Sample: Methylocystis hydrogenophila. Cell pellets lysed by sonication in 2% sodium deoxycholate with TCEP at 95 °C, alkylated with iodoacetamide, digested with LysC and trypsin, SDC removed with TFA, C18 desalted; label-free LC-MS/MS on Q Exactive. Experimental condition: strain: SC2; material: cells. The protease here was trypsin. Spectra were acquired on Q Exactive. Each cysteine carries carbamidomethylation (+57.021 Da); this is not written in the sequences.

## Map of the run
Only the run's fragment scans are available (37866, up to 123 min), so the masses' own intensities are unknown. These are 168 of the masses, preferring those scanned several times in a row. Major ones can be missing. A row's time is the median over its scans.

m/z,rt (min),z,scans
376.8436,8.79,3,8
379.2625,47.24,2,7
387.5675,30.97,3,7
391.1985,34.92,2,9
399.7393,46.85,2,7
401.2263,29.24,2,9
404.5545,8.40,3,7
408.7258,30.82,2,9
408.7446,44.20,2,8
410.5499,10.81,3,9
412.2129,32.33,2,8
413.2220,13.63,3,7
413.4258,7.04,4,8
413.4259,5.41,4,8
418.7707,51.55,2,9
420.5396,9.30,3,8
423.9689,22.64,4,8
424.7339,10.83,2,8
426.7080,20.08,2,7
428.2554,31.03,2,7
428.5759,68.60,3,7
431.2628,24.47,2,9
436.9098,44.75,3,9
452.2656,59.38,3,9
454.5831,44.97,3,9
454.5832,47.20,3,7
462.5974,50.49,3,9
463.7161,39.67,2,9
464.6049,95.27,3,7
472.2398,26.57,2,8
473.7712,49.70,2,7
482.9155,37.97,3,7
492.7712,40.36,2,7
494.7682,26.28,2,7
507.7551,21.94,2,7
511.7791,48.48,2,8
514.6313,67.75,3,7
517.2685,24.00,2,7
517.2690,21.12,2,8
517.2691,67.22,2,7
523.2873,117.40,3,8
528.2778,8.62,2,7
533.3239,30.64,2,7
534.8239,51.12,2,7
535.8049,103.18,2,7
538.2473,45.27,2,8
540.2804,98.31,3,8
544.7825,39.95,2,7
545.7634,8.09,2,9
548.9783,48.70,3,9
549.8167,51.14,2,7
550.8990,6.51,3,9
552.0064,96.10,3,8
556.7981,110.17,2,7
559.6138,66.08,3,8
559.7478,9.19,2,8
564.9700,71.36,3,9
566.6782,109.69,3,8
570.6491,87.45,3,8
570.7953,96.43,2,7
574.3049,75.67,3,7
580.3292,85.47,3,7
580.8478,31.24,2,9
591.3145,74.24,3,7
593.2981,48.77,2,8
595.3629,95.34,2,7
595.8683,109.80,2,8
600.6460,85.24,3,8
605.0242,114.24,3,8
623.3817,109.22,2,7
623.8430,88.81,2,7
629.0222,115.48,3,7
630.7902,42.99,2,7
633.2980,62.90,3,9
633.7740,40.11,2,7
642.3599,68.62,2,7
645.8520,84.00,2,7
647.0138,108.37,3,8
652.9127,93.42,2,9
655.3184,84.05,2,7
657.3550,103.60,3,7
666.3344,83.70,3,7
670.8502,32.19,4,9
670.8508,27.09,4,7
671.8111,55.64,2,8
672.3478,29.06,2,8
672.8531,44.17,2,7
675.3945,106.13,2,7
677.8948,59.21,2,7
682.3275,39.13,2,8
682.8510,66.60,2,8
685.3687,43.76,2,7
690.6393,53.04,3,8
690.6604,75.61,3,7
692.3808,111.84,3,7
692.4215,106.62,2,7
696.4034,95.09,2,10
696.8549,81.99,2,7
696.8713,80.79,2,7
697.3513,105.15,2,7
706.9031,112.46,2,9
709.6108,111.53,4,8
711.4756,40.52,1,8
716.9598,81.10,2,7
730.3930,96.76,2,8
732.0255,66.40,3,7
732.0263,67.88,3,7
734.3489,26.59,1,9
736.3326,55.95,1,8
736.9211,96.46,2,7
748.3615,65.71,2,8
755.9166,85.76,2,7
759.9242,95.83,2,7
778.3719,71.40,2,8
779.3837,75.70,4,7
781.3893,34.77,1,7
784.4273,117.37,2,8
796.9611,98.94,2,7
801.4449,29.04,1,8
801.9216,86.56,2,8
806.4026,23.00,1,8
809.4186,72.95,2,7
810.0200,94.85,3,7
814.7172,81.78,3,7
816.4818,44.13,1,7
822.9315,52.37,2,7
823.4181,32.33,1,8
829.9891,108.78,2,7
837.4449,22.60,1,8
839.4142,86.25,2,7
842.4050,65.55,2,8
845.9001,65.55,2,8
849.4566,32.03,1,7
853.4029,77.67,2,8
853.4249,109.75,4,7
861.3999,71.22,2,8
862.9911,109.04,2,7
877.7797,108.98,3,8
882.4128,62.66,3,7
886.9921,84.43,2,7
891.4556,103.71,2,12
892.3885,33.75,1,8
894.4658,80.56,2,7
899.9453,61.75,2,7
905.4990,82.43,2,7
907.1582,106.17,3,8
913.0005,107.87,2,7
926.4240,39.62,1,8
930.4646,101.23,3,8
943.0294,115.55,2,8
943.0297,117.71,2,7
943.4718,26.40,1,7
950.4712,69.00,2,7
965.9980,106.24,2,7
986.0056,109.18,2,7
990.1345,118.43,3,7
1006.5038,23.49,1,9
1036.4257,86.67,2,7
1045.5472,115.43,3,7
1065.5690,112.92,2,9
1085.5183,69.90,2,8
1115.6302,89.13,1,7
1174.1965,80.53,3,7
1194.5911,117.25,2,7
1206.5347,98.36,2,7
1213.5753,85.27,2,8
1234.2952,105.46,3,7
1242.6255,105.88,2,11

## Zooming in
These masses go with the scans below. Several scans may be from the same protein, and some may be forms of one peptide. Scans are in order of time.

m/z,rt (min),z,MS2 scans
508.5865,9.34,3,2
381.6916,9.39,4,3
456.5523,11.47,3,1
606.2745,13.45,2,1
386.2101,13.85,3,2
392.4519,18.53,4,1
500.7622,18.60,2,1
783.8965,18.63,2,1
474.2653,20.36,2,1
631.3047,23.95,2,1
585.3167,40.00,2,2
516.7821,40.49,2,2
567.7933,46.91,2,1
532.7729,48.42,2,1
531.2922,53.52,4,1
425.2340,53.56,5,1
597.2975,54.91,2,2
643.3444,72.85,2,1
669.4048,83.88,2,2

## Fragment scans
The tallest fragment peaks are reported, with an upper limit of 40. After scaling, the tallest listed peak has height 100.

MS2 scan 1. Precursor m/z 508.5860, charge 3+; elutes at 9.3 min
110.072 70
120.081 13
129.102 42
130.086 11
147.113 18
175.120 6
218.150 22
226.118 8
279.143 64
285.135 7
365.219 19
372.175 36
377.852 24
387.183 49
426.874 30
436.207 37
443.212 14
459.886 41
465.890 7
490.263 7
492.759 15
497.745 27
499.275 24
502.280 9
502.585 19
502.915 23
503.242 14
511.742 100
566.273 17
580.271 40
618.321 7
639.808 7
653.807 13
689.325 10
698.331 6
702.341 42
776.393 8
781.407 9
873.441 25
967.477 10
Assignment: not identified

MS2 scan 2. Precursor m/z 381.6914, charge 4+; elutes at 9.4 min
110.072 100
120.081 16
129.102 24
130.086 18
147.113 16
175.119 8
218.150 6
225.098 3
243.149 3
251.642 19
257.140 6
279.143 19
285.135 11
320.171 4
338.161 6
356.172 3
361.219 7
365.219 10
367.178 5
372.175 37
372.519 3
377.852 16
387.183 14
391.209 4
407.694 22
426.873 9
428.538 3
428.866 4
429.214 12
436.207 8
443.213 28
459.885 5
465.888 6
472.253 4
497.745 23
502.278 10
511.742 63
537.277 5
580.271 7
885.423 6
Assignment: no reliable match

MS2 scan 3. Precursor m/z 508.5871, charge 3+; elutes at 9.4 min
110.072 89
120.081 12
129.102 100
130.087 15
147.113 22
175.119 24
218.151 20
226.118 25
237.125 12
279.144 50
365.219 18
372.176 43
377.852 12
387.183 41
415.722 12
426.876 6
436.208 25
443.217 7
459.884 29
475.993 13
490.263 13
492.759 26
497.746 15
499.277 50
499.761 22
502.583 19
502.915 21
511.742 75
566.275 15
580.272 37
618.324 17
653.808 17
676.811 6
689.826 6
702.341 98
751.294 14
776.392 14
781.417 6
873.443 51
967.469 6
Assignment: RRD(me)DADAAHHFAK
Estimated confidence: less likely
Other candidates: RRDD(me)ADAAHHFAK, less likely; R(me)RDDADAAHHFAK, less likely; RR(me)DDADAAHHFAK, less likely
Source protein: Heme biosynthesis protein HemY (F7D13_09305, A0ABX6EHG0, Methylocystis rosea)
Fragment annotation (best match): 147.113 -> y1, 218.151 -> y2, 365.219 -> y3, 781.417 -> y7, 967.469 -> y9, 279.144 -> b4^2, 372.176 -> b6^2, 443.217 -> b8^2, 511.742 -> b9^2, 580.272 -> b10^2, 653.808 -> b11^2, 129.102 -> y1-H2O, 130.087 -> y1-NH3, 502.583 -> precursor-H2O^3, 502.915 -> precursor-NH3^3, 110.072 -> H immonium, 120.081 -> F immonium

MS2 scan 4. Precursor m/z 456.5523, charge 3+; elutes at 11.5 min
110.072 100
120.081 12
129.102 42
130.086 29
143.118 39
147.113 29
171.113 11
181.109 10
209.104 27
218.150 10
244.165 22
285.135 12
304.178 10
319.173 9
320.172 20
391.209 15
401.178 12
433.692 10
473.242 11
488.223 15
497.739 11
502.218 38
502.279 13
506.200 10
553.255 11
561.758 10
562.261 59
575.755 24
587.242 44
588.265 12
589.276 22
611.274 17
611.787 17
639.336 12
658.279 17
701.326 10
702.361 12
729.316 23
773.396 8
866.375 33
Assignment: not identified

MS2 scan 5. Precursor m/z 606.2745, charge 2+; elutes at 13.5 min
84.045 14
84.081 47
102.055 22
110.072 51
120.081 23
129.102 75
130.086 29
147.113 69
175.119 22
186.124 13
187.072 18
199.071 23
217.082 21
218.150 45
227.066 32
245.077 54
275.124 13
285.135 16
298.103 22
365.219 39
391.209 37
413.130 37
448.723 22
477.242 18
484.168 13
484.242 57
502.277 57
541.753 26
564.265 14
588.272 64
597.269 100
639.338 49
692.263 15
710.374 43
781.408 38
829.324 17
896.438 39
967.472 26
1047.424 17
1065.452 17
Assignment: unidentified

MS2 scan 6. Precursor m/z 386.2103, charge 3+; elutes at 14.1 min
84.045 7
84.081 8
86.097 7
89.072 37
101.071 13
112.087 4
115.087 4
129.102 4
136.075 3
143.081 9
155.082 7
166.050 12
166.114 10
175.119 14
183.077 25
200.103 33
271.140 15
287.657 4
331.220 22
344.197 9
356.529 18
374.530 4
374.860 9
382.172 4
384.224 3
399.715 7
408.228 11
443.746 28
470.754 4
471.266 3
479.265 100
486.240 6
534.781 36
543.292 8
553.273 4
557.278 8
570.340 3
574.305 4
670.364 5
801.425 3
Assignment: AQAAQLAGDRR
Estimated confidence: almost certain
Source protein: Heme biosynthesis protein HemY (F7D13_09305, A0ABX6EHG0, Methylocystis rosea)
Fragment annotation: 175.119 -> y1, 331.220 -> y2, 166.114 -> y2^2, 574.305 -> y5, 287.657 -> y5^2, 344.197 -> y6^2, 408.228 -> y7^2, 443.746 -> y8^2, 479.265 -> y9^2, 543.292 -> y10^2, 200.103 -> b2, 271.140 -> b3, 486.240 -> y4-NH3, 557.278 -> y5-NH3, 670.364 -> y6-NH3, 399.715 -> y7-NH3^2, 470.754 -> y9-NH3^2, 534.781 -> y10-NH3^2, 183.077 -> b2-NH3, 115.087 -> int(AA-CO), 143.081 -> int(AA), 384.224 -> int(AAQL), 84.045 -> Q-NH3 immonium, 86.097 -> L/I immonium, 101.071 -> Q immonium, 112.087 -> R-NH3 immonium

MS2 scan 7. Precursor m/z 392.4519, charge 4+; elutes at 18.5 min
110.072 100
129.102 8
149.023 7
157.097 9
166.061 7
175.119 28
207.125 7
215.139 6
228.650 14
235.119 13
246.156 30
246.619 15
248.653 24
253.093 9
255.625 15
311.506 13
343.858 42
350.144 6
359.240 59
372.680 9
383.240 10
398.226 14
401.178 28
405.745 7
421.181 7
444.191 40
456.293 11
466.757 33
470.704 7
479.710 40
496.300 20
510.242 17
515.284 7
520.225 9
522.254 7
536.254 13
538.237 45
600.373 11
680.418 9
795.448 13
Assignment: ERDHPHDALHLAR
Estimated confidence: almost certain
Source protein: Heme biosynthesis protein HemY (F7D13_09305, A0ABX6EHG0, Methylocystis rosea)
Fragment annotation: 175.119 -> y1, 246.156 -> y2, 359.240 -> y3, 496.300 -> y4, 248.653 -> y4^2, 680.418 -> y6, 795.448 -> y7, 398.226 -> y7^2, 466.757 -> y8^2, 311.506 -> y8^3, 515.284 -> y9^2, 343.858 -> y9^3, 401.178 -> b3, 538.237 -> b4, 444.191 -> b7^2, 479.710 -> b8^2, 536.254 -> b9^2, 520.225 -> b4-H2O, 470.704 -> b8-H2O^2, 510.242 -> a4, 207.125 -> int(HP-CO), 235.119 -> int(HP), 253.093 -> int(DH), 350.144 -> int(DHP), 421.181 -> int(PHDA), 110.072 -> H immonium

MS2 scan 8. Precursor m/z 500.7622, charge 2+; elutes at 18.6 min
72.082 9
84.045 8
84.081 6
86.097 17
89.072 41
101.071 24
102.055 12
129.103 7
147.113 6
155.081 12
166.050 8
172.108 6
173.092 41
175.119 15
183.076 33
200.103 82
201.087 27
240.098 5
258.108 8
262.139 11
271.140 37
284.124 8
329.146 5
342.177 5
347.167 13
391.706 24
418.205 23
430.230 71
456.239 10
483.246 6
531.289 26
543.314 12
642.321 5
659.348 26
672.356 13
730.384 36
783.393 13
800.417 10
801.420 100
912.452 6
Against scan 6, this peptide measures about 156.10 Da lighter. The peaks in common include scan 6's b2, b3 and y1. Moved by the same mass: scan 6's y5 to 418.205 (y4 here).
Assignment: AQAAQLAGDR
Estimated confidence: almost certain
Source protein: Heme biosynthesis protein HemY (F7D13_09305, A0ABX6EHG0, Methylocystis rosea)
Fragment annotation: 175.119 -> y1, 347.167 -> y3, 418.205 -> y4, 531.289 -> y5, 659.348 -> y6, 730.384 -> y7, 801.420 -> y8, 200.103 -> b2, 271.140 -> b3, 342.177 -> b4, 642.321 -> y6-NH3, 912.452 -> y9-NH3, 456.239 -> y9-H2O^2, 183.076 -> b2-NH3, 172.108 -> a2, 84.045 -> Q-NH3 immonium, 86.097 -> L/I immonium, 101.071 -> Q immonium

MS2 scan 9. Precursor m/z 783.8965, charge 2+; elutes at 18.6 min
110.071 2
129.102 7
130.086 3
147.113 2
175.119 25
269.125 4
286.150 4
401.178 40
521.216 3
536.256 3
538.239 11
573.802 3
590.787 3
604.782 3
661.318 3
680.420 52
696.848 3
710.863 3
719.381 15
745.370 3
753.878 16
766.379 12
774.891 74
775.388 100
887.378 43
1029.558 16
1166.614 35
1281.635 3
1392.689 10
Same neutral mass as scan 7, in a different charge state and at about the same time. Shared peaks include that scan's b3, b4, b9^2, y1 and y6.
Assignment: ERDHPHDALHLAR
Estimated confidence: almost certain
Source protein: Heme biosynthesis protein HemY (F7D13_09305, A0ABX6EHG0, Methylocystis rosea)
Fragment annotation: 175.119 -> y1, 680.420 -> y6, 1029.558 -> y9, 1166.614 -> y10, 1281.635 -> y11, 719.381 -> y12^2, 286.150 -> b2, 401.178 -> b3, 538.239 -> b4, 887.378 -> b7, 536.256 -> b9^2, 604.782 -> b10^2, 661.318 -> b11^2, 1392.689 -> b12, 696.848 -> b12^2, 710.863 -> y12-NH3^2, 269.125 -> b2-NH3, 521.216 -> b4-NH3, 774.891 -> precursor-H2O^2, 775.388 -> precursor-NH3^2, 110.071 -> H immonium

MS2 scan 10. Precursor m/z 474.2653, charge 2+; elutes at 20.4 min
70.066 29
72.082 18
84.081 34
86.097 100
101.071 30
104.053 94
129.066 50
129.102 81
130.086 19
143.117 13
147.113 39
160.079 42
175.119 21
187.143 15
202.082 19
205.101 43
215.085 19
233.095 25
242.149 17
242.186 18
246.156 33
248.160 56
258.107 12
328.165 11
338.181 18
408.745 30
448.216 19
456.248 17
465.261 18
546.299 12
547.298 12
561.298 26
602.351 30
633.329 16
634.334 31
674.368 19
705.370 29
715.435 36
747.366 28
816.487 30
Assignment: MTLKPETK
Estimated confidence: highly likely
Source protein: Heme biosynthesis protein HemY (F7D13_09305, A0ABX6EHG0, Methylocystis rosea)
Fragment annotation: 147.113 -> y1, 248.160 -> y2, 602.351 -> y5, 715.435 -> y6, 816.487 -> y7, 408.745 -> y7^2, 233.095 -> b2, 129.102 -> y1-H2O, 130.086 -> y1-NH3, 456.248 -> y4-H2O, 215.085 -> b2-H2O, 328.165 -> b3-H2O, 205.101 -> a2, 465.261 -> precursor-H2O^2, 242.186 -> int(LK), 70.066 -> P immonium, 84.081 -> K-NH3 immonium, 86.097 -> L/I immonium, 104.053 -> M immonium

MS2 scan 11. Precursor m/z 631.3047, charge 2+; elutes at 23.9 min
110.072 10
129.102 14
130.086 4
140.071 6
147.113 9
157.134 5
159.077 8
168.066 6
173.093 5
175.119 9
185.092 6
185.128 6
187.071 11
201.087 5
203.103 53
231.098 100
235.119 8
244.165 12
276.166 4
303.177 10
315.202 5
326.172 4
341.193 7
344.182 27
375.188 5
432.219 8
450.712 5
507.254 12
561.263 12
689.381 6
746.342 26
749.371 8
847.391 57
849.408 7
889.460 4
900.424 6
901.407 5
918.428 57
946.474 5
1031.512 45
Assignment: TELATNAEEGAR
Estimated confidence: almost certain
Source protein: MBL fold metallo-hydrolase (EHO51_17870, A0A3G8MD09, Methylocystis rosea)
Fragment annotation: 175.119 -> y1, 303.177 -> y3, 432.219 -> y4, 561.263 -> y5, 746.342 -> y7, 847.391 -> y8, 918.428 -> y9, 1031.512 -> y10, 231.098 -> b2, 344.182 -> b3, 900.424 -> y9-H2O, 901.407 -> y9-NH3, 450.712 -> y9-H2O^2, 507.254 -> y10-H2O^2, 326.172 -> b3-H2O, 203.103 -> a2, 157.134 -> int(LA-CO), 159.077 -> int(EG-CO), 173.093 -> int(AT), 185.128 -> int(LA), 187.071 -> int(EG), 201.087 -> int(AE)

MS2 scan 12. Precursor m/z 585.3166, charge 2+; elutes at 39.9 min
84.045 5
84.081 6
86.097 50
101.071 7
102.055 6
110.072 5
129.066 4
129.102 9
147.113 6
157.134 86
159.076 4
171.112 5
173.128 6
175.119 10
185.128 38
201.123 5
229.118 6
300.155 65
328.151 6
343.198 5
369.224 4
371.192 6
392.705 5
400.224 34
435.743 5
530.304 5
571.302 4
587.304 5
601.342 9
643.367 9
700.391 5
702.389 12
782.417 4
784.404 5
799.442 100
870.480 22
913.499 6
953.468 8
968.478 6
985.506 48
Assignment: AIDAPTAQNLR
Estimated confidence: almost certain
Source protein: Heme biosynthesis protein HemY (F7D13_09305, A0ABX6EHG0, Methylocystis rosea)
Fragment annotation: 175.119 -> y1, 530.304 -> y4, 601.342 -> y5, 702.389 -> y6, 799.442 -> y7, 400.224 -> y7^2, 870.480 -> y8, 435.743 -> y8^2, 985.506 -> y9, 185.128 -> b2, 300.155 -> b3, 371.192 -> b4, 782.417 -> y7-NH3, 968.478 -> y9-NH3, 157.134 -> a2, 343.198 -> a4, 201.123 -> int(ID-CO), 229.118 -> int(ID), 84.045 -> Q-NH3 immonium, 86.097 -> L/I immonium, 101.071 -> Q immonium

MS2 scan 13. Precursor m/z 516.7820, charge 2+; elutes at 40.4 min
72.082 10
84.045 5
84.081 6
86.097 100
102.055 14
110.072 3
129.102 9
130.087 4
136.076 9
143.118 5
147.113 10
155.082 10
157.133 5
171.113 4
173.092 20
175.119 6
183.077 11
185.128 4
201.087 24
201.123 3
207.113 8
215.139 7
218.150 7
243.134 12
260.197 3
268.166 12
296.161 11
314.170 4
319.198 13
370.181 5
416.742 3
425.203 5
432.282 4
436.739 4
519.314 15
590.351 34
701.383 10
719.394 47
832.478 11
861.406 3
Assignment: EAIEASLTAK
Estimated confidence: almost certain
Source protein: Heme biosynthesis protein HemY (F7D13_09305, A0ABX6EHG0, Methylocystis rosea)
Fragment annotation: 147.113 -> y1, 218.150 -> y2, 319.198 -> y3, 432.282 -> y4, 519.314 -> y5, 590.351 -> y6, 719.394 -> y7, 832.478 -> y8, 416.742 -> y8^2, 201.087 -> b2, 314.170 -> b3, 129.102 -> y1-H2O, 130.087 -> y1-NH3, 201.123 -> y2-NH3, 701.383 -> y7-H2O, 183.077 -> b2-H2O, 296.161 -> b3-H2O, 425.203 -> b4-H2O, 102.055 -> a1, 173.092 -> a2, 157.133 -> int(AI-CO), 185.128 -> int(AI), 215.139 -> int(LT), 243.134 -> int(IE), 84.045 -> E-H2O immonium, 84.081 -> K-NH3 immonium, 86.097 -> L/I immonium

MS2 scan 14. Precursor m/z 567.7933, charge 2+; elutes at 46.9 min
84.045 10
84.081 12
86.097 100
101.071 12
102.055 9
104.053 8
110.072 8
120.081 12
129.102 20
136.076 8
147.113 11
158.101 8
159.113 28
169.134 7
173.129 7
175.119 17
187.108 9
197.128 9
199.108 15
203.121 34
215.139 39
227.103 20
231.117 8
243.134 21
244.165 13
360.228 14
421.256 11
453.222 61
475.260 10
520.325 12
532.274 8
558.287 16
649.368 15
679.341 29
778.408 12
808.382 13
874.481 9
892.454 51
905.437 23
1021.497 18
Assignment: IENEEVFVR
Estimated confidence: almost certain
Source protein: MBL fold metallo-hydrolase (EHO51_17870, A0A3G8MD09, Methylocystis rosea)
Fragment annotation: 175.119 -> y1, 421.256 -> y3, 520.325 -> y4, 649.368 -> y5, 778.408 -> y6, 892.454 -> y7, 1021.497 -> y8, 243.134 -> b2, 215.139 -> a2, 84.045 -> E-H2O immonium, 86.097 -> L/I immonium, 102.055 -> E immonium, 120.081 -> F immonium

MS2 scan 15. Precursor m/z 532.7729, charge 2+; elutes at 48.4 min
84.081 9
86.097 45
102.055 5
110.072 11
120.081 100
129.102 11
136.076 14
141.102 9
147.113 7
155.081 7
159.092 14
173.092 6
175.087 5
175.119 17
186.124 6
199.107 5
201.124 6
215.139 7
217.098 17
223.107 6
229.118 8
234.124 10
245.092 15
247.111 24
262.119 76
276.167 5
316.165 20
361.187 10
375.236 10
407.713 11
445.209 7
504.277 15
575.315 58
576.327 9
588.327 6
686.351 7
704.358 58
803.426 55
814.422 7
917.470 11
Assignment: FNVEAEVTR
Estimated confidence: almost certain
Source protein: 4-(hydroxymethyl)-2-furancarboxaldehyde-phosphate synthase (F7D13_12615, A0ABX6EK12, Methylocystis rosea)
Fragment annotation: 175.119 -> y1, 276.167 -> y2, 375.236 -> y3, 504.277 -> y4, 575.315 -> y5, 704.358 -> y6, 803.426 -> y7, 917.470 -> y8, 262.119 -> b2, 361.187 -> b3, 686.351 -> y6-H2O, 245.092 -> b2-NH3, 234.124 -> a2, 201.124 -> int(VT), 229.118 -> int(VE), 102.055 -> E immonium, 120.081 -> F immonium

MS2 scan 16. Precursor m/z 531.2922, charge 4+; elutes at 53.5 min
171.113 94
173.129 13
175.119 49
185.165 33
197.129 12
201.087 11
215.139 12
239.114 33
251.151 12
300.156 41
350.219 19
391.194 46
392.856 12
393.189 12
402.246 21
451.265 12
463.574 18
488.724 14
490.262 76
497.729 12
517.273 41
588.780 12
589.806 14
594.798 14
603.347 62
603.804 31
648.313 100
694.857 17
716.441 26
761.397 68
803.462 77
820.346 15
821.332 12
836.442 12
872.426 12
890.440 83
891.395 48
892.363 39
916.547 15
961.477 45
Assignment: VLHTPGHTPEHISLLVTDR
Estimated confidence: almost certain
Source protein: MBL fold metallo-hydrolase (EHO51_17870, A0A3G8MD09, Methylocystis rosea)
Fragment annotation: 175.119 -> y1, 391.194 -> y3, 490.262 -> y4, 603.347 -> y5, 803.462 -> y7, 916.547 -> y8, 836.442 -> y15^2, 350.219 -> b3, 451.265 -> b4, 603.804 -> b11^2, 594.798 -> b11-H2O^2, 694.857 -> b13-H2O^2, 185.165 -> a2, 393.189 -> int(HTPG)

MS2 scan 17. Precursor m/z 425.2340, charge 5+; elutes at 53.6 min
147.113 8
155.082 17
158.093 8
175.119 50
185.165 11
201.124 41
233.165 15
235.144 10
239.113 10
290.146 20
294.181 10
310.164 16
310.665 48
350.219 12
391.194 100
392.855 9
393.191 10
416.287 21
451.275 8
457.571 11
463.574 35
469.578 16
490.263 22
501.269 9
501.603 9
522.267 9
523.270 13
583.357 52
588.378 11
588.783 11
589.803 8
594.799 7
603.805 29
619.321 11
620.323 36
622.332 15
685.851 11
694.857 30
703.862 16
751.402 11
Same neutral mass as scan 16, in a different charge state and at about the same time. Recurring here: that scan's b3, b11^2, y1, y3 and y4.
Assignment: VLHTPGHTPEHISLLVTDR
Estimated confidence: highly likely
Source protein: MBL fold metallo-hydrolase (EHO51_17870, A0A3G8MD09, Methylocystis rosea)
Fragment annotation: 175.119 -> y1, 290.146 -> y2, 391.194 -> y3, 490.263 -> y4, 350.219 -> b3, 603.805 -> b11^2, 703.862 -> b13^2, 469.578 -> b13^3, 158.093 -> y1-NH3, 594.799 -> b11-H2O^2, 694.857 -> b13-H2O^2, 751.402 -> b14-H2O^2, 185.165 -> a2, 155.082 -> int(PG), 201.124 -> int(IS), 239.113 -> int(HT), 393.191 -> int(HTPG)

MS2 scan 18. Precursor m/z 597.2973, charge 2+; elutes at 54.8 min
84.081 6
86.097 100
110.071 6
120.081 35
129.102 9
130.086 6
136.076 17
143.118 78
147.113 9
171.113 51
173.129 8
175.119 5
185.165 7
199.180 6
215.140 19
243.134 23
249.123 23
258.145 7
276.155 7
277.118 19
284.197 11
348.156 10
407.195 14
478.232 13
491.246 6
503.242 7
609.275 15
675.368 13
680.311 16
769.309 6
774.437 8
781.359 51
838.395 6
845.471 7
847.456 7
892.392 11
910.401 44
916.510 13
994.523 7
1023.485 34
Assignment: AVIETAMAMEK
Estimated confidence: almost certain
Source protein: Heme biosynthesis protein HemY (F7D13_09305, A0ABX6EHG0, Methylocystis rosea)
Fragment annotation: 147.113 -> y1, 276.155 -> y2, 407.195 -> y3, 478.232 -> y4, 609.275 -> y5, 680.311 -> y6, 781.359 -> y7, 910.401 -> y8, 1023.485 -> y9, 171.113 -> b2, 284.197 -> b3, 129.102 -> y1-H2O, 130.086 -> y1-NH3, 258.145 -> y2-H2O, 892.392 -> y8-H2O, 503.242 -> y9-H2O^2, 143.118 -> a2, 215.140 -> int(IE-CO), 243.134 -> int(IE), 84.081 -> K-NH3 immonium, 86.097 -> L/I immonium

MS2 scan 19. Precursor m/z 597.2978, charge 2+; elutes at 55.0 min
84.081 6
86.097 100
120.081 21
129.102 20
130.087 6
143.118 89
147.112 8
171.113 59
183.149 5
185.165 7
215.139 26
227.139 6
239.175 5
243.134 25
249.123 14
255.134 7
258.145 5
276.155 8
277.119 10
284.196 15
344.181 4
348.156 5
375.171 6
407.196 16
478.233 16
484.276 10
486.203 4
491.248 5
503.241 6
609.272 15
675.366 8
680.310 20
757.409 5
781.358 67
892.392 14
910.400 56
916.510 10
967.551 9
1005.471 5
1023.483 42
Same precursor as scan 18 and at about the same time. Recurring here: that scan's y2, y3, y4, y5, y6, y7, y8 and y9.
Assignment: AVIETAMAMEK
Estimated confidence: almost certain
Source protein: Heme biosynthesis protein HemY (F7D13_09305, A0ABX6EHG0, Methylocystis rosea)
Fragment annotation: 147.112 -> y1, 276.155 -> y2, 407.196 -> y3, 478.233 -> y4, 609.272 -> y5, 680.310 -> y6, 781.358 -> y7, 910.400 -> y8, 1023.483 -> y9, 171.113 -> b2, 284.196 -> b3, 129.102 -> y1-H2O, 130.087 -> y1-NH3, 258.145 -> y2-H2O, 892.392 -> y8-H2O, 1005.471 -> y9-H2O, 503.241 -> y9-H2O^2, 143.118 -> a2, 215.139 -> int(IE-CO), 243.134 -> int(IE), 344.181 -> int(IET), 375.171 -> int(TAMA), 84.081 -> K-NH3 immonium, 86.097 -> L/I immonium

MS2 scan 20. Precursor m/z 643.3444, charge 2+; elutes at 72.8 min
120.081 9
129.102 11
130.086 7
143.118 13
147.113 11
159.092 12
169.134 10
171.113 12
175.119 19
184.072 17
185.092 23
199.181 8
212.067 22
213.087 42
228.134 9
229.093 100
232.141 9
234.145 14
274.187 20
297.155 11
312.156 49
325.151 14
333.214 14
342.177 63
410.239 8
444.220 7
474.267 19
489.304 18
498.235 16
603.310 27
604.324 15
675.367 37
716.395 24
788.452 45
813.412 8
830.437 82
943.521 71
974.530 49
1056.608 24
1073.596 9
Assignment: DPVWIADGVVSK
Estimated confidence: almost certain
Source protein: Heme biosynthesis protein HemY (F7D13_09305, A0ABX6EHG0, Methylocystis rosea)
Fragment annotation: 147.113 -> y1, 234.145 -> y2, 333.214 -> y3, 489.304 -> y5, 675.367 -> y7, 788.452 -> y8, 974.530 -> y9, 1073.596 -> y10, 213.087 -> b2, 312.156 -> b3, 498.235 -> b4, 129.102 -> y1-H2O, 130.086 -> y1-NH3, 185.092 -> a2, 159.092 -> W immonium

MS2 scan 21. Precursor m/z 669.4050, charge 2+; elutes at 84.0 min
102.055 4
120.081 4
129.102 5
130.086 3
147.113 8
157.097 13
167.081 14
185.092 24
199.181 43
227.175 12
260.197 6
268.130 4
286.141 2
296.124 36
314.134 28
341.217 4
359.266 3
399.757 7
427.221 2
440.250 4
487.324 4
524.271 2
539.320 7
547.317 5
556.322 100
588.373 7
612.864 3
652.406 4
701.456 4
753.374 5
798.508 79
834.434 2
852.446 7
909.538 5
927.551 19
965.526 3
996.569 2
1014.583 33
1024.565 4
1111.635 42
Assignment: LLPSEPLTQVLK
Estimated confidence: almost certain
Source protein: Heme biosynthesis protein HemY (F7D13_09305, A0ABX6EHG0, Methylocystis rosea)
Fragment annotation: 147.113 -> y1, 260.197 -> y2, 359.266 -> y3, 487.324 -> y4, 588.373 -> y5, 701.456 -> y6, 798.508 -> y7, 399.757 -> y7^2, 927.551 -> y8, 1014.583 -> y9, 1111.635 -> y10, 556.322 -> y10^2, 612.864 -> y11^2, 227.175 -> b2, 129.102 -> y1-H2O, 130.086 -> y1-NH3, 909.538 -> y8-H2O, 996.569 -> y9-H2O, 547.317 -> y10-H2O^2, 199.181 -> a2, 157.097 -> int(PS-CO), 167.081 -> int(PS-H2O), 185.092 -> int(PS), 296.124 -> int(PSE-H2O), 314.134 -> int(PSE), 341.217 -> int(QVL), 427.221 -> int(LPSE), 440.250 -> int(PLTQ), 524.271 -> int(PSEPL), 539.320 -> int(PLTQV), 652.406 -> int(PLTQVL), 102.055 -> E immonium

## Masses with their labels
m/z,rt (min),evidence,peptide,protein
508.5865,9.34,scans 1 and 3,RRD(me)DADAAHHFAK (site uncertain),Heme biosynthesis protein HemY (A0ABX6EHG0)
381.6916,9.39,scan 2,unknown,-
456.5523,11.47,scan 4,unknown,-
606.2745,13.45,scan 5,unknown,-
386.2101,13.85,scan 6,AQAAQLAGDRR,Heme biosynthesis protein HemY (A0ABX6EHG0)
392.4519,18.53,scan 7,ERDHPHDALHLAR,Heme biosynthesis protein HemY (A0ABX6EHG0)
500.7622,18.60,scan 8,AQAAQLAGDR,Heme biosynthesis protein HemY (A0ABX6EHG0)
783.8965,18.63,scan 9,ERDHPHDALHLAR,Heme biosynthesis protein HemY (A0ABX6EHG0)
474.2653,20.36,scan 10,MTLKPETK,Heme biosynthesis protein HemY (A0ABX6EHG0)
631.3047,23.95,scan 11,TELATNAEEGAR,MBL fold metallo-hydrolase (A0A3G8MD09)
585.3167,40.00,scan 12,AIDAPTAQNLR,Heme biosynthesis protein HemY (A0ABX6EHG0)
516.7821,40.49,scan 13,EAIEASLTAK,Heme biosynthesis protein HemY (A0ABX6EHG0)
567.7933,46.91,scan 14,IENEEVFVR,MBL fold metallo-hydrolase (A0A3G8MD09)
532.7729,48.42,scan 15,FNVEAEVTR,4-(hydroxymethyl)-2-furancarboxaldehyde-phosphate synthase (A0ABX6EK12)
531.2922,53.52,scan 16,VLHTPGHTPEHISLLVTDR,MBL fold metallo-hydrolase (A0A3G8MD09)
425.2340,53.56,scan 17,VLHTPGHTPEHISLLVTDR,MBL fold metallo-hydrolase (A0A3G8MD09)
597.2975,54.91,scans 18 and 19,AVIETAMAMEK,Heme biosynthesis protein HemY (A0ABX6EHG0)
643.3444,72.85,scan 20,DPVWIADGVVSK,Heme biosynthesis protein HemY (A0ABX6EHG0)
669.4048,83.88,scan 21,LLPSEPLTQVLK,Heme biosynthesis protein HemY (A0ABX6EHG0)

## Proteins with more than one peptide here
- Scans 3, 6, 7, 8, 9, 10, 12, 13, 18, 19, 20 and 21: 10 peptides of Heme biosynthesis protein HemY (F7D13_09305, A0ABX6EHG0, Methylocystis rosea). These scans cover residues 113-135, 144-151, 164-176, 206-250 and 394-405 of its 467 residues.
- Scans 11, 14, 16 and 17: 3 peptides of MBL fold metallo-hydrolase (EHO51_17870, A0A3G8MD09, Methylocystis rosea). These scans cover residues 106-124, 147-158 and 210-218 of its 246 residues.